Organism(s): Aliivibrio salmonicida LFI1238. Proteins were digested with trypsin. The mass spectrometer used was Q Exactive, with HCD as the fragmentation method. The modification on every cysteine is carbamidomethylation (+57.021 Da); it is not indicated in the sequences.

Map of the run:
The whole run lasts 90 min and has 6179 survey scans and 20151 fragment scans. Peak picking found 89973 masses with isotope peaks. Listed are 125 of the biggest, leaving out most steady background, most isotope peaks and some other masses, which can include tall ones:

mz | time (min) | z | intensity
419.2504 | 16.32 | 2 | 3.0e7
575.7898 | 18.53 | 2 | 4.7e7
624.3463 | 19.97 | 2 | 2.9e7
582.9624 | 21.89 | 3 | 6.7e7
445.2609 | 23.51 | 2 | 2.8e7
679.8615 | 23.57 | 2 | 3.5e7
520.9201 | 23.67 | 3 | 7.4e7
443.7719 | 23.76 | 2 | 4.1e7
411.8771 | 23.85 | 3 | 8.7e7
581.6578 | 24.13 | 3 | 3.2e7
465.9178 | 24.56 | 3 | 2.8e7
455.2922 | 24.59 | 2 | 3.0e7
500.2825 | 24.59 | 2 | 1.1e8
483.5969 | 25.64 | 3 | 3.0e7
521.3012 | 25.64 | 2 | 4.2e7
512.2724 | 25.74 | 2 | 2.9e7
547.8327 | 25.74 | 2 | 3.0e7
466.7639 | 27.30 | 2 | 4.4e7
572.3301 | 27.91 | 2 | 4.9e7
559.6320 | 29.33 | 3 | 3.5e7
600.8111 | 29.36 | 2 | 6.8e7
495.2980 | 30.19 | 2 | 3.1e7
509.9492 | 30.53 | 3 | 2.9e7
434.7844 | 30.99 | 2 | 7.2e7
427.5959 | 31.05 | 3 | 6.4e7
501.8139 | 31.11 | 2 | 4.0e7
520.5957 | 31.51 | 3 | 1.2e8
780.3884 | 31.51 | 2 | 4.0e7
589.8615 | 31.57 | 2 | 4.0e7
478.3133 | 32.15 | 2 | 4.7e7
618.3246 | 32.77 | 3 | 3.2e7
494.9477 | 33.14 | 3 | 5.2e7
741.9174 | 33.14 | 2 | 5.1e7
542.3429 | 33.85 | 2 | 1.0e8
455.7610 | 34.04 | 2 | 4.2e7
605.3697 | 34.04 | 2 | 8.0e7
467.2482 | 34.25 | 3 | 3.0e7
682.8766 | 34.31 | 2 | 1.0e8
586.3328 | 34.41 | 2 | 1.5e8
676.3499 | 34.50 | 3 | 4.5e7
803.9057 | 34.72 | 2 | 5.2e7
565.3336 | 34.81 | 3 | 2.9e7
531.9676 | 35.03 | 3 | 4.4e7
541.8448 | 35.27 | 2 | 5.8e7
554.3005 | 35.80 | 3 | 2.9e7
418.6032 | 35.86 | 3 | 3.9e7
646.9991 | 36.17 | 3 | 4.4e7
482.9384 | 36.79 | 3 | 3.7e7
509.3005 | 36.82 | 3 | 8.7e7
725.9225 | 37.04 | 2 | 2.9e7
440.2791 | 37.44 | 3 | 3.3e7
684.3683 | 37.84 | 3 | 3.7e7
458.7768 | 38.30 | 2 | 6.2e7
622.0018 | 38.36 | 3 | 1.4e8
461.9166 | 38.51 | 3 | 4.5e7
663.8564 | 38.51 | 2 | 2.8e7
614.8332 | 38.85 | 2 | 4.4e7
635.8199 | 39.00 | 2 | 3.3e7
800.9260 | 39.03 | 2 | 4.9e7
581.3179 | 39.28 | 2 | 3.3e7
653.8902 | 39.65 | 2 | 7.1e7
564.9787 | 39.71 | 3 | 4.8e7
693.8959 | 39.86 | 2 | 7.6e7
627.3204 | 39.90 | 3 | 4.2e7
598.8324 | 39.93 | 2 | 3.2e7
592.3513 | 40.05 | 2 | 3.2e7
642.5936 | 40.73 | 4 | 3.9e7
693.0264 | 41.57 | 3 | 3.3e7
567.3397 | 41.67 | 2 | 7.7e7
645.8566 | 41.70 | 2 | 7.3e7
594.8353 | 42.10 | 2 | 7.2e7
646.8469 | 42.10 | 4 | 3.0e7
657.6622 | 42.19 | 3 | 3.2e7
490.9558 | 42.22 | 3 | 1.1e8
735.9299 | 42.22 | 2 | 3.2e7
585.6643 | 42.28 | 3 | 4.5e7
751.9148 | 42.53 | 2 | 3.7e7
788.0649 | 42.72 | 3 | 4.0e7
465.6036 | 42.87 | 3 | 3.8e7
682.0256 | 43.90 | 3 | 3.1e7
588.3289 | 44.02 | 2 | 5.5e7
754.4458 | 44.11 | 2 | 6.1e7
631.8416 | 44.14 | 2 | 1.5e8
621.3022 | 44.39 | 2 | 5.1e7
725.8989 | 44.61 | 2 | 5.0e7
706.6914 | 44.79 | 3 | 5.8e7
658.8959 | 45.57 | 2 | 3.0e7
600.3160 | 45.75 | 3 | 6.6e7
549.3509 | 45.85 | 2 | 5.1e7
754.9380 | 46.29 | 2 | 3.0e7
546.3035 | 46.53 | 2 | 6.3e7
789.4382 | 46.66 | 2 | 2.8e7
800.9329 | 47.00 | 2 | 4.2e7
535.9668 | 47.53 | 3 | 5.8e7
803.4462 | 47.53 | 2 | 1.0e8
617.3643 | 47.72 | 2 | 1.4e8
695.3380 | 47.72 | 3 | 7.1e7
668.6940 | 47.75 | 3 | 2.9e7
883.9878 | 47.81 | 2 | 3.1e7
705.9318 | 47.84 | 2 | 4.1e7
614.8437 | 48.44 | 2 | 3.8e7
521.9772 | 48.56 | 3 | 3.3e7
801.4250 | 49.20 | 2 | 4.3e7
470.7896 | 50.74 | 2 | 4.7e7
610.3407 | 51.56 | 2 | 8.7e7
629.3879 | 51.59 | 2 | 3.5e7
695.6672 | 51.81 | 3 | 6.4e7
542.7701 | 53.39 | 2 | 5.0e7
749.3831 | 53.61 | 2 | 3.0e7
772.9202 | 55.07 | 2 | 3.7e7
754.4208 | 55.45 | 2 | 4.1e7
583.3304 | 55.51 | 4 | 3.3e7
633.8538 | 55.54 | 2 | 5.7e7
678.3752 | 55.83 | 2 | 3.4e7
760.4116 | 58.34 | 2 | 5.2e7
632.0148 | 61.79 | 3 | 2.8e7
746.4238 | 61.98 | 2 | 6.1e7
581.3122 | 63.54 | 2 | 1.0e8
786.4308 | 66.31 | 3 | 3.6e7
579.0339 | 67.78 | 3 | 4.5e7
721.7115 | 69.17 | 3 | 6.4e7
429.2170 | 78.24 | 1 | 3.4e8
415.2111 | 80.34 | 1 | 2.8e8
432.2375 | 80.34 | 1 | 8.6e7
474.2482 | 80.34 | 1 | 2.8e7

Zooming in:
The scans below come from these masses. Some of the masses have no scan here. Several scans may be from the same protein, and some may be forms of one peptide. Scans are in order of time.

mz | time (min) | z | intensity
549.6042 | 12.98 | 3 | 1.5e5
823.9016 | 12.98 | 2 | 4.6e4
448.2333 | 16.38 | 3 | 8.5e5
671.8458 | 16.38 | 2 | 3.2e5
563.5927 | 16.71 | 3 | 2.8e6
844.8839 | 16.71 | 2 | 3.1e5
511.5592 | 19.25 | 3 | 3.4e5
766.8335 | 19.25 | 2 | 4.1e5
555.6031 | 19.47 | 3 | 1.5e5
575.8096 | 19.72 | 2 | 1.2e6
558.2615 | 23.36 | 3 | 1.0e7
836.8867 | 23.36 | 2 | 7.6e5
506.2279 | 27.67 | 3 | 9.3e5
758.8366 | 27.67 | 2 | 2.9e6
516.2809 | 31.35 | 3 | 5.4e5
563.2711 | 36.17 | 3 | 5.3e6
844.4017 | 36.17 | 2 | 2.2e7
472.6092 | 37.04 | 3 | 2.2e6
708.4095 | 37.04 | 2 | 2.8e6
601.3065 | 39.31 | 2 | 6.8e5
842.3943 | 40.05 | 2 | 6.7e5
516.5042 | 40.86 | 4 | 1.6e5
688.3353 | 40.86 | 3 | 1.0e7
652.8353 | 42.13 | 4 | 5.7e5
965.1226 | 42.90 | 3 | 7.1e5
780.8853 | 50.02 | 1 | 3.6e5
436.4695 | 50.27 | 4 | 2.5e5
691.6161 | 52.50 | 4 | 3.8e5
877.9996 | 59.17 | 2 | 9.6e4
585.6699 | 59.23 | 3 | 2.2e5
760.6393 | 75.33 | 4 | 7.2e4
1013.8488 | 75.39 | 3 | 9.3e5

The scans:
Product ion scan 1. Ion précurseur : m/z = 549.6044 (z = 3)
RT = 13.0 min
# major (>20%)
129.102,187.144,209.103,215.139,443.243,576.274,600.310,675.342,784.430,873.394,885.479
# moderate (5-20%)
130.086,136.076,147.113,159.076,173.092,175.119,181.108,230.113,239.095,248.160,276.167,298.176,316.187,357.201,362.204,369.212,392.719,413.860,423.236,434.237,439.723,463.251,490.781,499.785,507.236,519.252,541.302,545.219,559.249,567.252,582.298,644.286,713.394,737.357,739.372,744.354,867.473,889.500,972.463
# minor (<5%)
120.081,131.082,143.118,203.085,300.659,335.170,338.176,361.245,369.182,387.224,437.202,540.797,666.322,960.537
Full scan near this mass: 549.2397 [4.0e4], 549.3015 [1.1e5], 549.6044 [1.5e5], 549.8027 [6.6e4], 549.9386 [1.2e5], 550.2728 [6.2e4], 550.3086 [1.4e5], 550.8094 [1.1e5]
Top hit: TGAVKDGDEVVGNETR
Certainty: secure
From: Protein RecA (recA, B6ENH8)
What each peak is: 131.082 [a2+], 159.076 [b2+], 175.119 [y1+], 230.113 [b3+], 276.167 [y2+], 338.176 [y6++], 437.202 [b9++], 519.252 [y4+], 559.249 [y5-NH3+], 576.274 [y5+], 675.342 [y6+], 744.354 [b8+], 873.394 [b9+], 972.463 [b10+]

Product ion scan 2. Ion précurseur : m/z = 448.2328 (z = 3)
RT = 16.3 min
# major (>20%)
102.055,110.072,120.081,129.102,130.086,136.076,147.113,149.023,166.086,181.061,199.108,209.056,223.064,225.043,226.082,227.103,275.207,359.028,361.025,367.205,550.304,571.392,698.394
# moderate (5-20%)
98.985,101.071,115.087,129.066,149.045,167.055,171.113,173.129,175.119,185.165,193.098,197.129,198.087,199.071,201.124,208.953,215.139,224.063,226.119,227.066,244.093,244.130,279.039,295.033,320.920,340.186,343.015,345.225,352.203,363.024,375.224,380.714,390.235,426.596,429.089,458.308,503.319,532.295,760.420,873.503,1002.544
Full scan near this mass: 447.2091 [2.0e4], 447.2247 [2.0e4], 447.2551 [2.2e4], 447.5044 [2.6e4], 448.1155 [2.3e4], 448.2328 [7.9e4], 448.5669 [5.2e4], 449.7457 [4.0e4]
Top hit: ENPEIGAELDKK
Certainty: secure
From: Protein RecA (recA, B6ENH8)
What each peak is: 102.055 [a1+], 129.102 [y1-H2O+], 130.086 [y1-NH3+], 147.113 [y1+], 226.082 [b2-H2O+], 227.066 [b2-NH3+], 244.093 [b2+], 275.207 [y2+], 340.186 [PEI internal], 352.203 [y6++], 367.205 [y10+++], 380.714 [y7++], 390.235 [y3+], 503.319 [y4+], 550.304 [y10++], 760.420 [y7+], 873.503 [y8+], 1002.544 [y9+]

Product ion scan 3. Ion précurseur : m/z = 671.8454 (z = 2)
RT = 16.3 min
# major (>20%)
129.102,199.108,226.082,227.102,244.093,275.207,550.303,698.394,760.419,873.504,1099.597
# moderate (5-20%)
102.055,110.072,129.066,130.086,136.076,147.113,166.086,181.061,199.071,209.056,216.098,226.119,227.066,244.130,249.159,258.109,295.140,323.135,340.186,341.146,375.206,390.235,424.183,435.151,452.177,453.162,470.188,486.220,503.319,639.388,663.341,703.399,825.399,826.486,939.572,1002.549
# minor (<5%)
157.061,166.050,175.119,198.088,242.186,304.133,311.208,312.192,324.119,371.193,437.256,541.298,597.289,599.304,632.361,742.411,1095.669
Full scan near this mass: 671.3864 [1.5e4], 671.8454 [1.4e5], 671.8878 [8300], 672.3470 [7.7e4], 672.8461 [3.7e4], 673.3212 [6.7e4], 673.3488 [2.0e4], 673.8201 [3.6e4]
Same neutral mass as scan 2, in a different charge state and at about the same time. Shared peaks include scan 2's y1+, y2+, y3+, y4+, y7+, y8+, y9+ and y10++.
Top hit: ENPEIGAELDKK
Certainty: secure
From: Protein RecA (recA, B6ENH8)
What each peak is: 102.055 [a1+], 129.066 [GA internal], 129.102 [y1-H2O+], 130.086 [y1-NH3+], 147.113 [y1+], 199.108 [PE-CO internal], 216.098 [a2+], 226.082 [b2-H2O+], 227.066 [b2-NH3+], 227.102 [PE internal], 244.093 [b2+], 244.130 [DK internal], 258.109 [GAE internal], 275.207 [y2+], 323.135 [b3-H2O+], 324.119 [b3-NH3+], 340.186 [PEI internal], 341.146 [b3+], 371.193 [EIGA internal], 390.235 [y3+], 437.256 [y8++], 452.177 [b4-H2O+], 453.162 [b4-NH3+], 470.188 [b4+], 503.319 [y4+], 541.298 [y10-H2O++], 550.303 [y10++], 597.289 [PEIGAE internal], 632.361 [y5+], 703.399 [y6+], 742.411 [y7-H2O+], 760.419 [y7+], 873.504 [y8+], 1002.549 [y9+], 1099.597 [y10+]
Probable second peptide in the scan: VM[Oxidation]GVLKPQIQGR (2+, m/z 671.39): 175.119 [y1+], 304.133 [b3+], 698.394 [y6+], 826.486 [y7+], 939.572 [y8+], 1095.669 [y10+]

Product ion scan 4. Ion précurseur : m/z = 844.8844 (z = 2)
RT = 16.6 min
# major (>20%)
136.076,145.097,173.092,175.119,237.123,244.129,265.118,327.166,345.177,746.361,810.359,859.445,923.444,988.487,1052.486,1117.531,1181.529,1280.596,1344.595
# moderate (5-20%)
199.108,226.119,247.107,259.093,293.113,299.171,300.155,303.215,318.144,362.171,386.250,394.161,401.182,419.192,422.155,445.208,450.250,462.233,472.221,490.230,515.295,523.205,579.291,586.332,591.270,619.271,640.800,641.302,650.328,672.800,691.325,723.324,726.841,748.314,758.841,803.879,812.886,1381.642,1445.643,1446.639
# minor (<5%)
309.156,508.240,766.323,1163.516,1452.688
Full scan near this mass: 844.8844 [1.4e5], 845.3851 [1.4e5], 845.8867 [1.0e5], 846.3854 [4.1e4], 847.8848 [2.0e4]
Top hit: TAATYEEICAEM[Oxidation]KR
Certainty: secure
From: Glyceraldehyde-3-phosphate dehydrogenase (gap, B6ENP0)
What each peak is: 136.076 [immonium Y], 145.097 [a2+], 173.092 [b2+], 175.119 [y1+], 226.119 [b3-H2O+], 237.123 [TY-CO internal], 244.129 [b3+], 247.107 [TY-H2O internal], 259.093 [EE internal], 265.118 [TY internal], 293.113 [YE internal], 303.215 [y2+], 327.166 [b4-H2O+], 345.177 [b4+], 386.250 [y3-CH4SO+], 394.161 [TYE internal], 422.155 [YEE internal], 450.250 [y3+], 490.230 [b5-H2O+], 508.240 [b5+], 515.295 [y4-CH4SO+], 523.205 [TYEE internal], 579.291 [y4+], 586.332 [y5-CH4SO+], 591.270 [y9++], 619.271 [b6-H2O+], 640.800 [y10-CH4SO++], 641.302 [y10-CH4SO++ M+1], 650.328 [y5+], 672.800 [y10++], 691.325 [y11-CH4SO++], 723.324 [y11++], 726.841 [y12-CH4SO++], 746.361 [y6-CH4SO+], 748.314 [b7-H2O+], 758.841 [y12++], 766.323 [b7+], 810.359 [y6+], 812.886 [prec-CH4SO++], 859.445 [y7-CH4SO+], 923.444 [y7+], 988.487 [y8-CH4SO+], 1052.486 [y8+], 1117.531 [y9-CH4SO+], 1163.516 [y9-H2O+], 1181.529 [y9+], 1280.596 [y10-CH4SO+], 1344.595 [y10+], 1381.642 [y11-CH4SO+], 1445.643 [y11+], 1446.639 [y11+ M+1], 1452.688 [y12-CH4SO+]

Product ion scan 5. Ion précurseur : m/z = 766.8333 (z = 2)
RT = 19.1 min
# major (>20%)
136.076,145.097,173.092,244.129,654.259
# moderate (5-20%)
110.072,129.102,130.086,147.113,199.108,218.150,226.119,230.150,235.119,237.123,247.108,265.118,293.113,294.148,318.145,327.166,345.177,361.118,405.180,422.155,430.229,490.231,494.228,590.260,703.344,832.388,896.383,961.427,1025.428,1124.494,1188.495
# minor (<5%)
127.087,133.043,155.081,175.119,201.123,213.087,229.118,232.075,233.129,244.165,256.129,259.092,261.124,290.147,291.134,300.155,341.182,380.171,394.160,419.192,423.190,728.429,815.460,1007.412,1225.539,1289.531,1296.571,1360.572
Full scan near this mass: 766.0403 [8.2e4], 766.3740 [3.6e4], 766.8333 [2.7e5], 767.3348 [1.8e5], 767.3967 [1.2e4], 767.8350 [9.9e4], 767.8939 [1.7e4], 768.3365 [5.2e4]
Relative to scan 4, the neutral mass is about 156.10 Da lighter. Shared peaks include that scan's b2+, b3+ and b4+. Moved by the same mass: that scan's y2+ to 147.113 (y1+ here), y3+ to 294.148 (y2+ here), y4+ to 423.190 (y3+ here), y5+ to 494.228 (y4+ here), y6+ to 654.259 (y5+ here).
Top hit: TAATYEEICAEM[Oxidation]K
Certainty: secure
From: Glyceraldehyde-3-phosphate dehydrogenase (gap, B6ENP0)
What each peak is: 129.102 [y1-H2O+], 130.086 [y1-NH3+], 133.043 [immonium C(cam)], 136.076 [immonium Y], 145.097 [a2+], 147.113 [y1+], 155.081 [b2-H2O+], 173.092 [b2+], 226.119 [b3-H2O+], 230.150 [y2-CH4SO+], 232.075 [CA internal], 237.123 [TY-CO internal], 244.129 [b3+], 247.108 [TY-H2O internal], 259.092 [EE internal], 265.118 [TY internal], 293.113 [YE internal], 294.148 [y2+], 327.166 [b4-H2O+], 345.177 [b4+], 361.118 [CAE internal], 394.160 [TYE internal], 405.180 [y3-H2O+], 422.155 [YEE internal], 423.190 [y3+], 430.229 [y4-CH4SO+], 490.231 [b5-H2O+], 494.228 [y4+], 590.260 [y5-CH4SO+], 654.259 [y5+], 703.344 [y6-CH4SO+], 832.388 [y7-CH4SO+], 896.383 [y7+], 961.427 [y8-CH4SO+], 1007.412 [y8-H2O+], 1025.428 [y8+], 1124.494 [y9-CH4SO+], 1188.495 [y9+], 1225.539 [y10-CH4SO+], 1289.531 [y10+], 1296.571 [y11-CH4SO+], 1360.572 [y11+]

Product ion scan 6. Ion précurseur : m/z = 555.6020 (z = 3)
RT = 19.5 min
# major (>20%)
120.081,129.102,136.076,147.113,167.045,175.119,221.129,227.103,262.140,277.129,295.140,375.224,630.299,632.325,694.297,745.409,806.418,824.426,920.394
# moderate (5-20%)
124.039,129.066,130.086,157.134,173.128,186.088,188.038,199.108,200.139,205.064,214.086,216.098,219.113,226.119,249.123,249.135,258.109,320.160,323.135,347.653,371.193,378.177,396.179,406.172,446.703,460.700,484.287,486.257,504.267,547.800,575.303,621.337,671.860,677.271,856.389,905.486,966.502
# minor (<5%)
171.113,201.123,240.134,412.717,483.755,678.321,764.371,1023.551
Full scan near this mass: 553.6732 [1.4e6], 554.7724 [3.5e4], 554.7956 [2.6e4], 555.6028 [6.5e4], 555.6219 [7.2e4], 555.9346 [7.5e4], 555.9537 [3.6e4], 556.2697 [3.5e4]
Top hit: FM[Oxidation]RENPEIGAELDK
Certainty: secure
From: Protein RecA (recA, B6ENH8)
What each peak is: 120.081 [immonium F], 129.102 [y1-H2O+], 130.086 [y1-NH3+], 147.113 [y1+], 258.109 [GAE internal], 262.140 [y2+], 347.653 [b5++], 371.193 [EIGA internal], 375.224 [y3+], 396.179 [b6++], 460.700 [b7++], 486.257 [y9++], 504.267 [y4+], 575.303 [y5+], 630.299 [b5-CH4SO+], 632.325 [y6+], 677.271 [b5-NH3+], 694.297 [b5+], 745.409 [y7+], 920.394 [b7+]

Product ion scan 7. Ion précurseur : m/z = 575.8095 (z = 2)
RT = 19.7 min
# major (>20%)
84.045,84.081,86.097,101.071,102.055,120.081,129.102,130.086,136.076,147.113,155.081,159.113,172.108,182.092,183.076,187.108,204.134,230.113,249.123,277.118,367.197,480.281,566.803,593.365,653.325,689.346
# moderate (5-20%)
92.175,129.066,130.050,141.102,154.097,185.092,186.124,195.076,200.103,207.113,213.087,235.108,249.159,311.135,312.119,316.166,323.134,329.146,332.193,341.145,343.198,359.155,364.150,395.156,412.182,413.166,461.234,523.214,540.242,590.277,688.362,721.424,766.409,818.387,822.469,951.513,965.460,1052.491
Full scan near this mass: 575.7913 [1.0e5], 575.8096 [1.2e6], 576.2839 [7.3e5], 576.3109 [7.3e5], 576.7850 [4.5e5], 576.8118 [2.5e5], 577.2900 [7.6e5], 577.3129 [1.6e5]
Top hit: QAETQILYGK
Certainty: secure
From: Protein RecA (recA, B6ENH8)
What each peak is: 84.045 [immonium E-H2O], 84.081 [immonium K-NH3], 86.097 [immonium L/I], 101.071 [a1+], 102.055 [immonium E], 129.102 [y1-H2O+], 130.086 [y1-NH3+], 136.076 [immonium Y], 147.113 [y1+], 172.108 [a2+], 182.092 [b2-H2O+], 183.076 [b2-NH3+], 186.124 [y2-H2O+], 187.108 [y2-NH3+], 200.103 [b2+], 204.134 [y2+], 230.113 [TQ internal], 311.135 [b3-H2O+], 312.119 [b3-NH3+], 329.146 [b3+], 341.145 [ETQ-H2O internal], 343.198 [TQI internal], 359.155 [ETQ internal], 367.197 [y3+], 412.182 [b4-H2O+], 413.166 [b4-NH3+], 480.281 [y4+], 540.242 [b5-H2O+], 566.803 [prec-H2O++], 593.365 [y5+], 653.325 [b6-H2O+], 721.424 [y6+], 766.409 [b7-H2O+], 822.469 [y7+], 951.513 [y8+]

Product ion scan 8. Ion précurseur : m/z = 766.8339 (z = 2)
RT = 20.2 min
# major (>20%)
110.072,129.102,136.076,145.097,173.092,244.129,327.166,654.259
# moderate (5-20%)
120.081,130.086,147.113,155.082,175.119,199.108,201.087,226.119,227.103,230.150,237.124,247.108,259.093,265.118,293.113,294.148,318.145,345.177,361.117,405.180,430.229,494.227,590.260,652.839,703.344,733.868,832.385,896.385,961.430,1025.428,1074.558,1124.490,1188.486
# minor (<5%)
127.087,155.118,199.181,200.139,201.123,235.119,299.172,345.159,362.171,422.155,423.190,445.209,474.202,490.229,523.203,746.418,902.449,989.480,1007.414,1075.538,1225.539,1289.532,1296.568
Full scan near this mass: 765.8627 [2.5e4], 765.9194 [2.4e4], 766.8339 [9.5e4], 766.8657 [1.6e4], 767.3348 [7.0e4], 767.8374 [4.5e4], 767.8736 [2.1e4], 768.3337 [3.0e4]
The same precursor as scan 5. The peaks in common include scan 5's y2+, y3+, y4+, y5+, y7+, y8+, y9+ and y10+.
Top hit: TAATYEEICAEM[Oxidation]K
Certainty: secure
From: Glyceraldehyde-3-phosphate dehydrogenase (gap, B6ENP0)
What each peak is: 129.102 [y1-H2O+], 130.086 [y1-NH3+], 136.076 [immonium Y], 145.097 [a2+], 147.113 [y1+], 155.082 [b2-H2O+], 173.092 [b2+], 201.087 [AE internal], 226.119 [b3-H2O+], 230.150 [y2-CH4SO+], 237.124 [TY-CO internal], 244.129 [b3+], 247.108 [TY-H2O internal], 259.093 [EE internal], 265.118 [TY internal], 293.113 [YE internal], 294.148 [y2+], 327.166 [b4-H2O+], 345.159 [ICA internal], 345.177 [b4+], 361.117 [CAE internal], 405.180 [y3-H2O+], 422.155 [YEE internal], 423.190 [y3+], 430.229 [y4-CH4SO+], 474.202 [EICA internal], 490.229 [b5-H2O+], 494.227 [y4+], 523.203 [TYEE internal], 590.260 [y5-CH4SO+], 654.259 [y5+], 703.344 [y6-CH4SO+], 832.385 [y7-CH4SO+], 896.385 [y7+], 961.430 [y8-CH4SO+], 1007.414 [y8-H2O+], 1025.428 [y8+], 1124.490 [y9-CH4SO+], 1188.486 [y9+], 1225.539 [y10-CH4SO+], 1289.532 [y10+], 1296.568 [y11-CH4SO+]

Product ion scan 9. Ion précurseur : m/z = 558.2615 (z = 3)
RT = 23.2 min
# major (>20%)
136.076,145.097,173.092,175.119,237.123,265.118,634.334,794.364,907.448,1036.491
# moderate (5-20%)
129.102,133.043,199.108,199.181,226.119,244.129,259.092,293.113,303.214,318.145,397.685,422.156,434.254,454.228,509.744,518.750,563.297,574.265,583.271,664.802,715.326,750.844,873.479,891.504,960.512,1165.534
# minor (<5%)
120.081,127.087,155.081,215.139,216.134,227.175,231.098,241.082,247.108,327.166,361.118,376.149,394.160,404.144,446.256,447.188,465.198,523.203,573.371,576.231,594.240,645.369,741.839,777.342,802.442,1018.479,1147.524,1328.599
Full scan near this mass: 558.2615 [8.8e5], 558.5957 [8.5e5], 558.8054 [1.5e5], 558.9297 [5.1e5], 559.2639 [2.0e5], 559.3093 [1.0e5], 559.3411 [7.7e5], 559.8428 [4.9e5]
Compared with scan 4, the neutral mass is about 15.99 Da lighter. The peaks in common include that scan's b2+, b3+, y1+ and y2+. Moved by the same mass: that scan's y3+ to 434.254, y4+ to 563.297, y5+ to 634.334, y6+ to 794.364, y7+ to 907.448.
Top hit: TAATYEEICAEMKR
Certainty: secure
From: Glyceraldehyde-3-phosphate dehydrogenase (gap, B6ENP0)
What each peak is: 133.043 [immonium C(cam)], 136.076 [immonium Y], 145.097 [a2+], 155.081 [b2-H2O+], 173.092 [b2+], 175.119 [y1+], 216.134 [a3+], 226.119 [b3-H2O+], 231.098 [EE-CO internal], 237.123 [TY-CO internal], 241.082 [EE-H2O internal], 244.129 [b3+], 247.108 [TY-H2O internal], 259.092 [EE internal], 265.118 [TY internal], 293.113 [YE internal], 303.214 [y2+], 327.166 [b4-H2O+], 361.118 [CAE internal], 376.149 [TYE-H2O internal], 394.160 [TYE internal], 397.685 [y6++], 404.144 [YEE-H2O internal], 422.156 [YEE internal], 434.254 [y3+], 454.228 [y7++], 465.198 [ATYE internal], 509.744 [y8-H2O++], 518.750 [y8++], 523.203 [TYEE internal], 563.297 [y4+], 574.265 [y9-H2O++], 583.271 [y9++], 634.334 [y5+], 664.802 [y10++], 715.326 [y11++], 741.839 [y12-H2O++], 750.844 [y12++], 777.342 [y6-NH3+], 794.364 [y6+], 907.448 [y7+], 1018.479 [y8-H2O+], 1036.491 [y8+], 1147.524 [y9-H2O+], 1165.534 [y9+], 1328.599 [y10+]

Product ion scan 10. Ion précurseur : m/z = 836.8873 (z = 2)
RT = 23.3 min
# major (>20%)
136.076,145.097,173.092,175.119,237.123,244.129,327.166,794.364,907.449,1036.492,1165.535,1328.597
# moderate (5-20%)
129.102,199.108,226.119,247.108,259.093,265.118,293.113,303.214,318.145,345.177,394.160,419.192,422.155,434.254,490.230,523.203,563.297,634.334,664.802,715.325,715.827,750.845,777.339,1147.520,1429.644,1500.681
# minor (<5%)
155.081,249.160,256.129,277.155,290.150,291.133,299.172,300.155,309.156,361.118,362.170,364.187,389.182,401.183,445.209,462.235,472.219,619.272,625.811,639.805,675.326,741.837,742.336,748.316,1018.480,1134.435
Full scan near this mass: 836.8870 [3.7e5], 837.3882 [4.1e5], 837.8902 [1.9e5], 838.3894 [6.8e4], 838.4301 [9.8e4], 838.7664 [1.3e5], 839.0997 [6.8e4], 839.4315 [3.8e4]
Same neutral mass as scan 9, at another charge and at about the same time. Recurring here: that scan's y6+, y7+, y8+, y9+, y10+, y10++, y11++ and y12++.
Top hit: TAATYEEICAEMKR
Certainty: secure
From: Glyceraldehyde-3-phosphate dehydrogenase (gap, B6ENP0)
What each peak is: 136.076 [immonium Y], 145.097 [a2+], 155.081 [b2-H2O+], 173.092 [b2+], 175.119 [y1+], 226.119 [b3-H2O+], 237.123 [TY-CO internal], 244.129 [b3+], 247.108 [TY-H2O internal], 259.093 [EE internal], 265.118 [TY internal], 293.113 [YE internal], 303.214 [y2+], 327.166 [b4-H2O+], 345.177 [b4+], 361.118 [CAE internal], 389.182 [EMK internal], 394.160 [TYE internal], 422.155 [YEE internal], 434.254 [y3+], 490.230 [b5-H2O+], 523.203 [TYEE internal], 563.297 [y4+], 619.272 [b6-H2O+], 634.334 [y5+], 664.802 [y10++], 715.325 [y11++], 715.827 [y11++ M+1], 741.837 [y12-H2O++], 742.336 [y12-NH3++], 748.316 [b7-H2O+], 750.845 [y12++], 777.339 [y6-NH3+], 794.364 [y6+], 907.449 [y7+], 1018.480 [y8-H2O+], 1036.492 [y8+], 1147.520 [y9-H2O+], 1165.535 [y9+], 1328.597 [y10+], 1429.644 [y11+], 1500.681 [y12+]

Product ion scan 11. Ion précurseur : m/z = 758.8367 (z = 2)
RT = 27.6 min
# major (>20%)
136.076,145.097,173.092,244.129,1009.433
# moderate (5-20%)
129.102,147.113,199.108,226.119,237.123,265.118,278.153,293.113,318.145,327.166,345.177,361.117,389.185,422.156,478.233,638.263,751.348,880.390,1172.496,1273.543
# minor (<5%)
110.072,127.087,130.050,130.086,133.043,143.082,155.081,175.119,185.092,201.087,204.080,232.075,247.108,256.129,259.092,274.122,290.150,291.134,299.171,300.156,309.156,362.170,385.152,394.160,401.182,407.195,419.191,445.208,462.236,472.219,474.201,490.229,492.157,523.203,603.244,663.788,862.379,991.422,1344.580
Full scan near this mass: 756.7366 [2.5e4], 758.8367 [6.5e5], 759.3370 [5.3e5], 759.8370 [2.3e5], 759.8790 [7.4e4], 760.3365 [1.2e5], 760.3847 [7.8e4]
Relative to scan 5, this peptide measures about 15.99 Da lighter. Shared peaks include scan 5's b2+, b3+, b4+ and y1+. Shifted by that mass: scan 5's y2+ to 278.153, y3+ to 407.195, y4+ to 478.233, y5+ to 638.263, y7+ to 880.390.
Top hit: TAATYEEICAEMK
Certainty: secure
From: Glyceraldehyde-3-phosphate dehydrogenase (gap, B6ENP0)
What each peak is: 129.102 [y1-H2O+], 130.086 [y1-NH3+], 133.043 [immonium C(cam)], 136.076 [immonium Y], 143.082 [AA internal], 145.097 [a2+], 147.113 [y1+], 155.081 [b2-H2O+], 173.092 [b2+], 201.087 [AE internal], 204.080 [CA-CO internal], 226.119 [b3-H2O+], 232.075 [CA internal], 237.123 [TY-CO internal], 244.129 [b3+], 247.108 [TY-H2O internal], 259.092 [EE internal], 265.118 [TY internal], 274.122 [IC internal], 278.153 [y2+], 293.113 [YE internal], 327.166 [b4-H2O+], 345.177 [b4+], 361.117 [CAE internal], 389.185 [y3-H2O+], 394.160 [TYE internal], 407.195 [y3+], 422.156 [YEE internal], 474.201 [EICA internal], 478.233 [y4+], 490.229 [b5-H2O+], 492.157 [CAEM internal], 523.203 [TYEE internal], 638.263 [y5+], 663.788 [y11-H2O++], 751.348 [y6+], 862.379 [y7-H2O+], 880.390 [y7+], 991.422 [y8-H2O+], 1009.433 [y8+], 1172.496 [y9+], 1273.543 [y10+], 1344.580 [y11+]

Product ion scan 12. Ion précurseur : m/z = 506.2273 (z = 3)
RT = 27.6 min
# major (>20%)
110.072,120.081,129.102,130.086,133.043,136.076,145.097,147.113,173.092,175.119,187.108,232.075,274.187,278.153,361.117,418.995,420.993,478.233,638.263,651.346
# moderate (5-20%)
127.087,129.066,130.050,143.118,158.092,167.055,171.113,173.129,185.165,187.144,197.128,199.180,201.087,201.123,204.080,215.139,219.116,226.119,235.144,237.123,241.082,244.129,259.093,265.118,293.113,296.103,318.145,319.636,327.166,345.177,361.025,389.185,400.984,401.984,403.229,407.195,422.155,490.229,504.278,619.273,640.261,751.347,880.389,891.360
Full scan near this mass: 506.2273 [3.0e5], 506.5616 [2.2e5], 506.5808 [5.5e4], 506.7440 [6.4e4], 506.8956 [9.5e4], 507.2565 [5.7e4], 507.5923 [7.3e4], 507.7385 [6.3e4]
The same neutral mass as scan 11, at another charge and at about the same time. The peaks in common include scan 11's b4+, y1+, y2+, y3+, y4+, y5+, y6+ and y7+.
Top hit: TAATYEEICAEMK
Certainty: secure
From: Glyceraldehyde-3-phosphate dehydrogenase (gap, B6ENP0)
What each peak is: 129.102 [y1-H2O+], 130.086 [y1-NH3+], 133.043 [immonium C(cam)], 136.076 [immonium Y], 145.097 [a2+], 147.113 [y1+], 173.092 [b2+], 226.119 [b3-H2O+], 244.129 [b3+], 278.153 [y2+], 319.636 [y5++], 327.166 [b4-H2O+], 345.177 [b4+], 361.117 [CAE internal], 389.185 [y3-H2O+], 407.195 [y3+], 422.155 [YEE internal], 478.233 [y4+], 490.229 [b5-H2O+], 619.273 [b6-H2O+], 638.263 [y5+], 751.347 [y6+], 880.389 [y7+]

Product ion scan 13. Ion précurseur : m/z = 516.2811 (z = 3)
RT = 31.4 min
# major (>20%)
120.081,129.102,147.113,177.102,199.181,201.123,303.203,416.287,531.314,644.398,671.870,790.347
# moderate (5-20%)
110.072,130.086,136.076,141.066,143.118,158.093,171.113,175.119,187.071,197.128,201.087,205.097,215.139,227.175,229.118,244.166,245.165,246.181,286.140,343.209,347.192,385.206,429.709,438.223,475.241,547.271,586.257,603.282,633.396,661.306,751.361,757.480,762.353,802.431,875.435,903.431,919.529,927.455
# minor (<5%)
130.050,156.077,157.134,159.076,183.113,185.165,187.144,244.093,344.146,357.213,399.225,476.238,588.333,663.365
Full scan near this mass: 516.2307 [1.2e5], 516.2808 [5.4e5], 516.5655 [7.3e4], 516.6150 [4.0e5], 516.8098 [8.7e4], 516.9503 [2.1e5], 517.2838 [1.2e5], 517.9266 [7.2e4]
Top hit: GFNREGELIDLGVK
Certainty: secure
From: Protein RecA (recA, B6ENH8)
What each peak is: 120.081 [immonium F], 129.102 [y1-H2O+], 130.086 [y1-NH3+], 143.118 [LG-CO internal], 147.113 [y1+], 159.076 [EG-CO internal], 171.113 [LG internal], 177.102 [a2+], 187.071 [EG internal], 199.181 [LI-CO internal], 205.097 [b2+], 227.175 [LI internal], 229.118 [b4-H2O++], 246.181 [y2+], 286.140 [DLG internal], 303.203 [y3+], 385.206 [DLGV internal], 399.225 [IDLG internal], 416.287 [y4+], 475.241 [b4+], 531.314 [y5+], 644.398 [y6+], 661.306 [b6+], 671.870 [y12++], 757.480 [y7+], 762.353 [a7+], 790.347 [b7+], 875.435 [a8+], 903.431 [b8+]

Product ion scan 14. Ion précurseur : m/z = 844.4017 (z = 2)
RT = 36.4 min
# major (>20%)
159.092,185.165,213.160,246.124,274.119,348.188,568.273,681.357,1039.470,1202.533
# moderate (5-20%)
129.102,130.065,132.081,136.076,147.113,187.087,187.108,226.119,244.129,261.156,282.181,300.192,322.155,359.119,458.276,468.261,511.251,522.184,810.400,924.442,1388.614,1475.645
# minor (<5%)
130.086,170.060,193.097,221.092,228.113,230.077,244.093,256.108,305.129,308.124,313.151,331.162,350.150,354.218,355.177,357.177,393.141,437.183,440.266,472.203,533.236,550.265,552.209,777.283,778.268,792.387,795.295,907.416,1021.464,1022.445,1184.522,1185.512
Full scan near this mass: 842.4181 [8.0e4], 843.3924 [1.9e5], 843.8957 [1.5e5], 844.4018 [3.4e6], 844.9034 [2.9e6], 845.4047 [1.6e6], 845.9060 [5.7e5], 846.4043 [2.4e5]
Top hit: LVSWYDNEIGYSNK
Certainty: secure
From: Glyceraldehyde-3-phosphate dehydrogenase (gap, B6ENP0)
What each peak is: 129.102 [y1-H2O+], 130.086 [y1-NH3+], 136.076 [immonium Y], 147.113 [y1+], 159.092 [immonium W], 185.165 [a2+], 187.108 [VS internal], 193.097 [GY-CO internal], 213.160 [b2+], 221.092 [GY internal], 230.077 [DN internal], 244.093 [NE internal], 244.129 [y2-NH3+], 246.124 [SW-CO internal], 256.108 [SW-H2O internal], 261.156 [y2+], 274.119 [SW internal], 282.181 [b3-H2O+], 300.192 [b3+], 308.124 [GYS internal], 322.155 [WY-CO internal], 331.162 [y3-NH3+], 348.188 [y3+], 350.150 [WY internal], 357.177 [NEI internal], 359.119 [DNE internal], 393.141 [YDN internal], 437.183 [SWY internal], 468.261 [b4-H2O+], 472.203 [DNEI internal], 511.251 [y4+], 522.184 [YDNE internal], 550.265 [y5-H2O+], 552.209 [SWYD internal], 568.273 [y5+], 681.357 [y6+], 792.387 [y7-H2O+], 810.400 [y7+], 907.416 [y8-NH3+], 924.442 [y8+], 1021.464 [y9-H2O+], 1022.445 [y9-NH3+], 1039.470 [y9+], 1184.522 [y10-H2O+], 1185.512 [y10-NH3+], 1202.533 [y10+], 1388.614 [y11+], 1475.645 [y12+]

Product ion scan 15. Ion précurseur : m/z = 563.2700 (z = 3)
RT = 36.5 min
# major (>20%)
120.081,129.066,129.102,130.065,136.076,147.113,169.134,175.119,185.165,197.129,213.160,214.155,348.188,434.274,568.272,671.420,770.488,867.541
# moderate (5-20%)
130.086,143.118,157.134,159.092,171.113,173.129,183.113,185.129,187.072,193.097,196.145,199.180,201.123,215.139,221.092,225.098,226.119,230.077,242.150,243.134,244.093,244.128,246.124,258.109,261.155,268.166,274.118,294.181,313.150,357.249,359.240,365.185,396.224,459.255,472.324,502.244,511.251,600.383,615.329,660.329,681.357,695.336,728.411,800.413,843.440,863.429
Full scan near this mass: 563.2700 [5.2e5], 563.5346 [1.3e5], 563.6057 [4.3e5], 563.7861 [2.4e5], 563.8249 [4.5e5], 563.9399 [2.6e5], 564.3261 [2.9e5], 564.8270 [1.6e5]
The same neutral mass as scan 14, at another charge and at about the same time. Shared peaks include scan 14's b2+, y1+, y2+, y3+, y4+, y5+ and y6+.
Top hit: LVSWYDNEIGYSNK
Certainty: secure
From: Glyceraldehyde-3-phosphate dehydrogenase (gap, B6ENP0)
What each peak is: 129.102 [y1-H2O+], 130.086 [y1-NH3+], 136.076 [immonium Y], 147.113 [y1+], 159.092 [immonium W], 185.165 [a2+], 213.160 [b2+], 244.128 [y2-NH3+], 261.155 [y2+], 348.188 [y3+], 511.251 [y4+], 568.272 [y5+], 681.357 [y6+]

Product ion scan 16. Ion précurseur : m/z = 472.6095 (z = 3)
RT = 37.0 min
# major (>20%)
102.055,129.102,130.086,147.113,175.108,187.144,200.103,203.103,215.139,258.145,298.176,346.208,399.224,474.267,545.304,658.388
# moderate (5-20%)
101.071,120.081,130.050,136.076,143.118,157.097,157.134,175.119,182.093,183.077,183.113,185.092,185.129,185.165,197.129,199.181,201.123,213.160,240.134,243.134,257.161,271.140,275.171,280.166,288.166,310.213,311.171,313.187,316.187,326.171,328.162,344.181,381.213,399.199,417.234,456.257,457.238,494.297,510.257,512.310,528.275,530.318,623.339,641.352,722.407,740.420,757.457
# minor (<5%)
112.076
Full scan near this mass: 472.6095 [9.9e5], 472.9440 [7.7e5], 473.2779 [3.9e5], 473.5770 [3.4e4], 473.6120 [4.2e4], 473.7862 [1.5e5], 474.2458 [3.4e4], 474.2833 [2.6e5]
Top hit: TTLTLEVIAQAQK
Certainty: secure
From: Protein RecA (recA, B6ENH8)
What each peak is: 101.071 [immonium Q], 102.055 [immonium E], 129.102 [y1-H2O+], 130.086 [y1-NH3+], 147.113 [y1+], 157.134 [IA-CO internal], 175.108 [a2+], 185.092 [b2-H2O+], 185.129 [IA internal], 185.165 [VI-CO internal], 187.144 [TL-CO internal], 197.129 [TL-H2O internal], 200.103 [AQ internal], 203.103 [b2+], 213.160 [VI internal], 215.139 [TL internal], 243.134 [LE internal], 257.161 [y2-H2O+], 258.145 [y2-NH3+], 271.140 [AQA internal], 275.171 [y2+], 298.176 [b3-H2O+], 313.187 [IAQ internal], 316.187 [b3+], 326.171 [TLE-H2O internal], 328.162 [QAQ internal], 344.181 [TLE internal], 346.208 [y3+], 399.199 [AQAQ internal], 399.224 [b4-H2O+], 417.234 [b4+], 456.257 [y4-H2O+], 457.238 [y4-NH3+], 474.267 [y4+], 512.310 [b5-H2O+], 528.275 [y5-NH3+], 530.318 [b5+], 545.304 [y5+], 641.352 [b6-H2O+], 658.388 [y6+], 740.420 [b7-H2O+], 757.457 [y7+]

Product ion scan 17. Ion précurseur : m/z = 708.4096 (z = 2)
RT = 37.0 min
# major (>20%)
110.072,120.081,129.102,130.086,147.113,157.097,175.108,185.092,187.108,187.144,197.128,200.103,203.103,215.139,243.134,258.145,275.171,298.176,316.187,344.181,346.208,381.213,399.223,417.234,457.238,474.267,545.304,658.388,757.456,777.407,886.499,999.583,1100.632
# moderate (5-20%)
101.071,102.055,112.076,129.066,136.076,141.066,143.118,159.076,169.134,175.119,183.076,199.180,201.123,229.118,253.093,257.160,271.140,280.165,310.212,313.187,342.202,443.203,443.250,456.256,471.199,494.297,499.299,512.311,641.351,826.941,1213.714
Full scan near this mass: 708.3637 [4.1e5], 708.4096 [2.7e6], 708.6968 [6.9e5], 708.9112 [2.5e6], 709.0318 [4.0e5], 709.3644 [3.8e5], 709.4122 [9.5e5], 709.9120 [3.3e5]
Same neutral mass as scan 16, in a different charge state and at about the same time. Shared peaks include that scan's b4+, y1+, y2+, y3+, y4+, y5+, y6+ and y7+.
Top hit: TTLTLEVIAQAQK
Certainty: secure
From: Protein RecA (recA, B6ENH8)
What each peak is: 101.071 [immonium Q], 102.055 [immonium E], 129.102 [y1-H2O+], 130.086 [y1-NH3+], 147.113 [y1+], 175.108 [a2+], 185.092 [b2-H2O+], 187.144 [TL-CO internal], 197.128 [TL-H2O internal], 200.103 [AQ internal], 201.123 [EV-CO internal], 203.103 [b2+], 215.139 [TL internal], 229.118 [EV internal], 243.134 [LE internal], 257.160 [y2-H2O+], 258.145 [y2-NH3+], 271.140 [AQA internal], 275.171 [y2+], 298.176 [b3-H2O+], 313.187 [IAQ internal], 316.187 [b3+], 342.202 [LEV internal], 344.181 [TLE internal], 346.208 [y3+], 399.223 [b4-H2O+], 417.234 [b4+], 443.250 [TLEV internal], 456.256 [y4-H2O+], 457.238 [y4-NH3+], 474.267 [y4+], 512.311 [b5-H2O+], 545.304 [y5+], 641.351 [b6-H2O+], 658.388 [y6+], 757.456 [y7+], 886.499 [y8+], 999.583 [y9+], 1100.632 [y10+], 1213.714 [y11+]

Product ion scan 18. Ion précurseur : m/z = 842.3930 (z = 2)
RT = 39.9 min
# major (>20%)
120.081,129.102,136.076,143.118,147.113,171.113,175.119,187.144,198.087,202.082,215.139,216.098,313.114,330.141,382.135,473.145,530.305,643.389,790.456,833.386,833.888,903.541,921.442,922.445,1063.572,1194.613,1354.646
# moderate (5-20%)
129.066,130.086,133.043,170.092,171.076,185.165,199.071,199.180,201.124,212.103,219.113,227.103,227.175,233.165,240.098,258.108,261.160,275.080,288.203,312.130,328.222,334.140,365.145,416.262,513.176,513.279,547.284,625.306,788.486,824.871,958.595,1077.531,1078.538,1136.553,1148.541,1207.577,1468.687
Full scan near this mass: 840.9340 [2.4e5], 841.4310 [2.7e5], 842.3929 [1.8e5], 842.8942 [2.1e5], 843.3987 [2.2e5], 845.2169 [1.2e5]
Top hit: QSNCMCIFINQIR
Certainty: secure
From: Protein RecA (recA, B6ENH8)
What each peak is: 120.081 [immonium F], 133.043 [immonium C(cam)], 175.119 [y1+], 198.087 [b2-H2O+], 199.071 [b2-NH3+], 202.082 [SN internal], 216.098 [b2+], 233.165 [IF-CO internal], 261.160 [IF internal], 275.080 [NC internal], 288.203 [y2+], 312.130 [b3-H2O+], 313.114 [b3-NH3+], 330.141 [b3+], 416.262 [y3+], 473.145 [b4-NH3+], 513.279 [y4-NH3+], 530.305 [y4+], 643.389 [y5+], 790.456 [y6+], 833.386 [prec-H2O++], 833.888 [prec-H2O++ M+1], 903.541 [y7+], 1063.572 [y8+], 1194.613 [y9+], 1354.646 [y10+], 1468.687 [y11+]

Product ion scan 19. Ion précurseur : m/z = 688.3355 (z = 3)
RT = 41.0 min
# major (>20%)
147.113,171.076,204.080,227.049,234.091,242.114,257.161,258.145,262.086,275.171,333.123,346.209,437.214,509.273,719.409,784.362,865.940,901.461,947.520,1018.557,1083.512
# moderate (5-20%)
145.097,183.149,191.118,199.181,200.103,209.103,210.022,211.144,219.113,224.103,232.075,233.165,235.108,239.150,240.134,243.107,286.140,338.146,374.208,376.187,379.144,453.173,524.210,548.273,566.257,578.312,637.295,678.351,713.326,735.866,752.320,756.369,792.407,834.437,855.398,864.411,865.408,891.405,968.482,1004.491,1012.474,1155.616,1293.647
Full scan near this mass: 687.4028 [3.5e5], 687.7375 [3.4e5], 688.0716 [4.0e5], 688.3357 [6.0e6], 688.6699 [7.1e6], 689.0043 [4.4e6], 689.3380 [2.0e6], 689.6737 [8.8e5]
Top hit: TCAFIDAEHALDPIYAQK
Certainty: secure
From: Protein RecA (recA, B6ENH8)
What each peak is: 147.113 [y1+], 183.149 [PI-CO internal], 191.118 [AF-CO internal], 200.103 [AQ internal], 204.080 [CA-CO internal], 209.103 [HA internal], 211.144 [PI internal], 219.113 [AF internal], 232.075 [CA internal], 234.091 [a2+], 235.108 [YA internal], 257.161 [y2-H2O+], 258.145 [y2-NH3+], 262.086 [b2+], 275.171 [y2+], 333.123 [b3+], 338.146 [AEH internal], 346.209 [y3+], 374.208 [PIY internal], 376.187 [FID internal], 379.144 [CAF internal], 437.214 [HALD internal], 453.173 [DAEH internal], 509.273 [y4+], 578.312 [y10++], 678.351 [y12++], 719.409 [y6+], 735.866 [y13++], 792.407 [y14++], 834.437 [y7+], 865.940 [y15++], 901.461 [y16++], 947.520 [y8+], 1018.557 [y9+], 1155.616 [y10+]

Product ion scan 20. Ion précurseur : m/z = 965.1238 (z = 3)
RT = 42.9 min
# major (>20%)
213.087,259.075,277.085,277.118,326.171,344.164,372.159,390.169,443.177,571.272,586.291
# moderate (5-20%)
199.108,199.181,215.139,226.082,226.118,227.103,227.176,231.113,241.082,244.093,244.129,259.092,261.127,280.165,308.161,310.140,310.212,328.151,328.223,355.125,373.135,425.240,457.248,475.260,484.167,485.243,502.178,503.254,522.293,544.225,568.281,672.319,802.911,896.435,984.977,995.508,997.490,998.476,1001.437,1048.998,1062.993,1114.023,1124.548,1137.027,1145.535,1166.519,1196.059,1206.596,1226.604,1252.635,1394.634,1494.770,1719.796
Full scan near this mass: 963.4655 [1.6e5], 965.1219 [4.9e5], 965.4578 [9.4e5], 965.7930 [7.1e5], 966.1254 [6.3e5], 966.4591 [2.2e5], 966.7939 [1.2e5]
Top hit: EM[Oxidation]LLTPTEDKPEVVEKIEEENEEF
Certainty: probable
From: Protein RecA (recA, B6ENH8)
What each peak is: 199.108 [TP internal], 199.181 [LL-CO internal], 213.087 [b2-CH4SO+], 215.139 [LT internal], 226.082 [EN-H2O internal], 227.103 [PE internal], 227.176 [LL internal], 241.082 [EE-H2O internal], 244.093 [EN internal], 244.129 [DK internal], 259.075 [b2-H2O+], 259.092 [EE internal], 261.127 [M[Oxidation]L internal], 277.085 [b2+], 277.118 [y2-H2O+], 310.140 [PTE-H2O internal], 310.212 [LLT-H2O internal], 326.171 [b3-CH4SO+], 328.151 [PTE internal], 328.223 [LLT internal], 355.125 [EEN-H2O internal], 372.159 [b3-H2O+], 373.135 [EEN internal], 390.169 [b3+], 425.240 [PEVV internal], 443.177 [PTED internal], 475.260 [a4+], 485.243 [b4-H2O+], 502.178 [EEEN internal], 503.254 [b4+], 571.272 [PTEDK internal], 586.291 [b5-H2O+], 1137.027 [y19-NH3++], 1145.535 [y19++], 1166.519 [y9+], 1196.059 [y20++], 1226.604 [b21-H2O++], 1394.634 [y11+], 1719.796 [y14+]

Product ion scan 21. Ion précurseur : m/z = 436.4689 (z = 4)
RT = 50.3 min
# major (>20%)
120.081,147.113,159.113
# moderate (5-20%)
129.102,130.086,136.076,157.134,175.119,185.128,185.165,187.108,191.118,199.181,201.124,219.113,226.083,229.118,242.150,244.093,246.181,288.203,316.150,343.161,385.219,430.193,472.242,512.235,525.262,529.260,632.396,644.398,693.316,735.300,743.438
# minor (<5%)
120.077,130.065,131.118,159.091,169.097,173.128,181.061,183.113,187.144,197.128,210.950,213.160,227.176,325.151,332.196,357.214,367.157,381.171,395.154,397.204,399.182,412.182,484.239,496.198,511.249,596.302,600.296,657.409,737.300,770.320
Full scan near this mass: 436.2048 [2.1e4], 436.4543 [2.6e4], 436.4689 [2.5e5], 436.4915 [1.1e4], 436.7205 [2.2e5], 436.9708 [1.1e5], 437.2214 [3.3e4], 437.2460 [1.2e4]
Top hit: no peptide assigned

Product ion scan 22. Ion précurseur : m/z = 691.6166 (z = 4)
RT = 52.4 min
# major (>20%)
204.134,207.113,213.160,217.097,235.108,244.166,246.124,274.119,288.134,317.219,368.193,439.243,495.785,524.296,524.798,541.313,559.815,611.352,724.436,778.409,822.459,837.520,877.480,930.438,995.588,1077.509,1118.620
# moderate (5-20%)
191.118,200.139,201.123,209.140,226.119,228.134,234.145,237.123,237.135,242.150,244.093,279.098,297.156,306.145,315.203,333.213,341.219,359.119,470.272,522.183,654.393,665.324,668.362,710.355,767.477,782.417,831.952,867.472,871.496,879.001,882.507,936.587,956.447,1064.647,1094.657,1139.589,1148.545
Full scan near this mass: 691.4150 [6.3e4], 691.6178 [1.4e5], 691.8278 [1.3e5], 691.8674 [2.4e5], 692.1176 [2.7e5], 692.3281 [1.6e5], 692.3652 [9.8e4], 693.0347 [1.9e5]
Top hit: LVSWYDNEIGYSNKVLDLIAHVSK
Certainty: secure
From: Glyceraldehyde-3-phosphate dehydrogenase (gap, B6ENP0)
What each peak is: 213.160 [b2+], 234.145 [y2+], 315.203 [y3-H2O+], 333.213 [y3+], 470.272 [y4+], 541.313 [y5+], 654.393 [y6+], 767.477 [y7+], 822.459 [y15++], 879.001 [y16++], 882.507 [y8+], 995.588 [y9+], 1094.657 [y10+], 1139.589 [y20++]

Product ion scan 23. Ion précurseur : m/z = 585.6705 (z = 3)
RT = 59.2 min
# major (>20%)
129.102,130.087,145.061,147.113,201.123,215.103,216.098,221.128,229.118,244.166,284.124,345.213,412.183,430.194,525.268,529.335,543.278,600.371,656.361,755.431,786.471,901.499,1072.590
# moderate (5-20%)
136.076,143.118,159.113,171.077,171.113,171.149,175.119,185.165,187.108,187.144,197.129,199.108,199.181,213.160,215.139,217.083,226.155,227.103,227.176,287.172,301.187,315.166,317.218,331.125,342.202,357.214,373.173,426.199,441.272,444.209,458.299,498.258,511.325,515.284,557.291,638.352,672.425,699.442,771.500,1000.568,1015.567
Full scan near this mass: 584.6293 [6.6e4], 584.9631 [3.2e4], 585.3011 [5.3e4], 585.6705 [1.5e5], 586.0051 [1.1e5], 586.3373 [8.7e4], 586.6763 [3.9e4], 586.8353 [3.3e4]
Top hit: SGAVDLIVVDSVAALTPK
Certainty: secure
From: Protein RecA (recA, B6ENH8)
What each peak is: 129.102 [y1-H2O+], 130.087 [y1-NH3+], 143.118 [AV-CO internal], 145.061 [b2+], 147.113 [y1+], 159.113 [SV-CO internal], 171.113 [AV internal], 185.165 [IV-CO internal], 187.108 [SV internal], 187.144 [LT-CO internal], 197.129 [LT-H2O internal], 199.108 [TP internal], 199.181 [LI-CO internal], 201.123 [DL-CO internal], 213.160 [IV internal], 215.103 [VD internal], 215.139 [LT internal], 216.098 [b3+], 226.155 [y2-H2O+], 227.176 [LI internal], 229.118 [DL internal], 244.166 [y2+], 287.172 [a4+], 315.166 [b4+], 342.202 [DLI internal], 345.213 [y3+], 357.214 [AALT internal], 373.173 [DSVA internal], 412.183 [b5-H2O+], 430.194 [b5+], 441.272 [y4-NH3+], 458.299 [y4+], 511.325 [y5-H2O+], 515.284 [a6+], 525.268 [b6-H2O+], 529.335 [y5+], 543.278 [b6+], 600.371 [y6+], 638.352 [b7-H2O+], 656.361 [b7+], 699.442 [y7+], 755.431 [b8+], 786.471 [y8+], 901.499 [y9+], 1000.568 [y10+]

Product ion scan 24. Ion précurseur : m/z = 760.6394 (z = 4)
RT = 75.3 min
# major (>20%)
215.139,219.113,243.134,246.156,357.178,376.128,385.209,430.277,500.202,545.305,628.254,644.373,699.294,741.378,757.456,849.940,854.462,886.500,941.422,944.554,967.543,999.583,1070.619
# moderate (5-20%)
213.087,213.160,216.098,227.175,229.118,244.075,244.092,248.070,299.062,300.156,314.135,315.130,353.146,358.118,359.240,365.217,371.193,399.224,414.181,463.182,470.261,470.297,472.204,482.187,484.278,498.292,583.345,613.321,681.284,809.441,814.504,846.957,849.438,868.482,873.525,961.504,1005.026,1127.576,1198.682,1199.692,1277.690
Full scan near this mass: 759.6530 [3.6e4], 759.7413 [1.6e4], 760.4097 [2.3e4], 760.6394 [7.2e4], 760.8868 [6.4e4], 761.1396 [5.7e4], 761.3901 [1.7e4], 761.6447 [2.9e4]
Top hit: LGVDIDQLLCSQPDTGEQALEIVDALAR
Certainty: secure
From: Protein RecA (recA, B6ENH8)
What each peak is: 213.087 [PD internal], 213.160 [IV internal], 215.139 [LE-CO internal], 216.098 [SQ internal], 227.175 [LL internal], 229.118 [DI internal], 243.134 [LE internal], 244.092 [DQ internal], 246.156 [y2+], 248.070 [CS internal], 300.156 [DAL internal], 314.135 [PDT internal], 315.130 [GEQ internal], 357.178 [IDQ internal], 358.118 [CSQ-H2O internal], 359.240 [y3+], 371.193 [DALA internal], 376.128 [CSQ internal], 385.209 [b4+], 399.224 [IVDA internal], 430.277 [y4+], 470.261 [IDQL internal], 470.297 [a5+], 472.204 [DIDQ internal], 498.292 [b5+], 500.202 [PDTGE internal], 545.305 [y5+], 613.321 [b6+], 628.254 [PDTGEQ internal], 644.373 [y6+], 741.378 [b7+], 757.456 [y7+], 849.438 [y16++], 849.940 [y16++ M+1], 854.462 [b8+], 868.482 [y8-H2O+], 886.500 [y8+], 967.543 [b9+], 999.583 [y9+], 1070.619 [y10+], 1127.576 [b10+], 1198.682 [y11+], 1199.692 [y11+ M+1]

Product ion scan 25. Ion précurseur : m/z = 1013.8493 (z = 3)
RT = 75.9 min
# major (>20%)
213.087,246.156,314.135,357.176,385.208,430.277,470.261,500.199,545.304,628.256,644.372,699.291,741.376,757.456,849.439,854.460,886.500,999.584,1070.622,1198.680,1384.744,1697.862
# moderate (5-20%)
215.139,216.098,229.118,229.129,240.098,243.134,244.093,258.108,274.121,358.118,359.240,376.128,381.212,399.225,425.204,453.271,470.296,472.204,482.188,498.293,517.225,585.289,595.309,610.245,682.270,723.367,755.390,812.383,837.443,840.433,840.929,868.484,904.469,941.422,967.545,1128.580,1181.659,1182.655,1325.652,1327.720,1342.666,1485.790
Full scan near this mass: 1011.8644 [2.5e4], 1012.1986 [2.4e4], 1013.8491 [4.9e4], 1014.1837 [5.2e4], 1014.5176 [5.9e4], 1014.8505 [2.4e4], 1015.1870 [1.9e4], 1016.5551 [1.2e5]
The same neutral mass as scan 24, in a different charge state. Recurring here: that scan's y5+, y6+, y7+, y8+, y9+, y10+, y11+ and y16++.
Top hit: LGVDIDQLLCSQPDTGEQALEIVDALAR
Certainty: secure
From: Protein RecA (recA, B6ENH8)
What each peak is: 213.087 [PD internal], 215.139 [LE-CO internal], 216.098 [SQ internal], 229.118 [DI internal], 229.129 [y2-NH3+], 240.098 [EQ-H2O internal], 243.134 [LE internal], 244.093 [DQ internal], 246.156 [y2+], 258.108 [EQ internal], 274.121 [LC internal], 314.135 [PDT internal], 357.176 [IDQ internal], 358.118 [CSQ-H2O internal], 359.240 [y3+], 376.128 [CSQ internal], 385.208 [b4+], 399.225 [IVDA internal], 430.277 [y4+], 470.261 [IDQL internal], 470.296 [a5+], 472.204 [DIDQ internal], 498.293 [b5+], 500.199 [PDTGE internal], 545.304 [y5+], 595.309 [b6-H2O+], 628.256 [PDTGEQ internal], 644.372 [y6+], 723.367 [b7-H2O+], 741.376 [b7+], 757.456 [y7+], 837.443 [b8-NH3+], 840.433 [y16-H2O++], 840.929 [y16-NH3++], 849.439 [y16++], 854.460 [b8+], 868.484 [y8-H2O+], 886.500 [y8+], 904.469 [y17-H2O++], 967.545 [b9+], 999.584 [y9+], 1070.622 [y10+], 1181.659 [y11-NH3+], 1182.655 [y11-NH3+ M+1], 1198.680 [y11+], 1325.652 [b12-NH3+], 1327.720 [y12+], 1342.666 [b12+], 1384.744 [y13+], 1485.790 [y14+], 1697.862 [y16+]

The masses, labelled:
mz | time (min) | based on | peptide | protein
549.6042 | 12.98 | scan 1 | TGAVKDGDEVVGNETR | recA
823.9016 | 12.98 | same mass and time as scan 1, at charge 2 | TGAVKDGDEVVGNETR | recA
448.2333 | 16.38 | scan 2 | ENPEIGAELDKK | recA
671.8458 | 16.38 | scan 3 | ENPEIGAELDKK | recA
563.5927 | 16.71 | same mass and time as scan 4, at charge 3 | TAATYEEICAEM[Oxidation]KR | gap
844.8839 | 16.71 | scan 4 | TAATYEEICAEM[Oxidation]KR | gap
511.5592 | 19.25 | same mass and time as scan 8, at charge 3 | TAATYEEICAEM[Oxidation]K | gap
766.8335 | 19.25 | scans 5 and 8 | TAATYEEICAEM[Oxidation]K | gap
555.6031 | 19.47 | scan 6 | FM[Oxidation]RENPEIGAELDK | recA
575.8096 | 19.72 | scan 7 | QAETQILYGK | recA
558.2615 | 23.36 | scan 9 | TAATYEEICAEMKR | gap
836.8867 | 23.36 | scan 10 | TAATYEEICAEMKR | gap
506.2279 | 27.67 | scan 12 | TAATYEEICAEMK | gap
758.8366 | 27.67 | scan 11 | TAATYEEICAEMK | gap
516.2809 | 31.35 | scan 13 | GFNREGELIDLGVK | recA
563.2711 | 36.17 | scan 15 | LVSWYDNEIGYSNK | gap
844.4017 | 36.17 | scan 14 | LVSWYDNEIGYSNK | gap
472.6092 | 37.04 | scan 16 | TTLTLEVIAQAQK | recA
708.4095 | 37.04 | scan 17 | TTLTLEVIAQAQK | recA
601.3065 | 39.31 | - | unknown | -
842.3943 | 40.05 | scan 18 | QSNCMCIFINQIR | recA
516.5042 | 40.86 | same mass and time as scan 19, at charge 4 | TCAFIDAEHALDPIYAQK | recA
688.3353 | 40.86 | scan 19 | TCAFIDAEHALDPIYAQK | recA
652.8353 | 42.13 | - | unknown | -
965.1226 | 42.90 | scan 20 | EM[Oxidation]LLTPTEDKPEVVEKIEEENEEF | recA
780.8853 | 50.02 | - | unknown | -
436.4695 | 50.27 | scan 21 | unknown | -
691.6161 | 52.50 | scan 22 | LVSWYDNEIGYSNKVLDLIAHVSK | gap
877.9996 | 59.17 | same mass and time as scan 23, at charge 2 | SGAVDLIVVDSVAALTPK | recA
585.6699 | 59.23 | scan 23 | SGAVDLIVVDSVAALTPK | recA
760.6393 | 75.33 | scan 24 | LGVDIDQLLCSQPDTGEQALEIVDALAR | recA
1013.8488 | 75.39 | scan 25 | LGVDIDQLLCSQPDTGEQALEIVDALAR | recA

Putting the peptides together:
- Scans 1, 2, 3, 6, 7, 13, 16, 17, 18, 19, 20, 23, 24 and 25: 11 peptides of Protein RecA (recA, B6ENH8). These scans cover residues 72-84, 88-151, 183-195, 227-242, 256-279, 307-321 and 324-347 of its 347 residues.
- Scans 4, 5, 8, 9, 10, 11, 12, 14, 15 and 22: 4 peptides of Glyceraldehyde-3-phosphate dehydrogenase (gap, B6ENP0). These scans cover residues 248-261 and 307-330 of its 330 residues.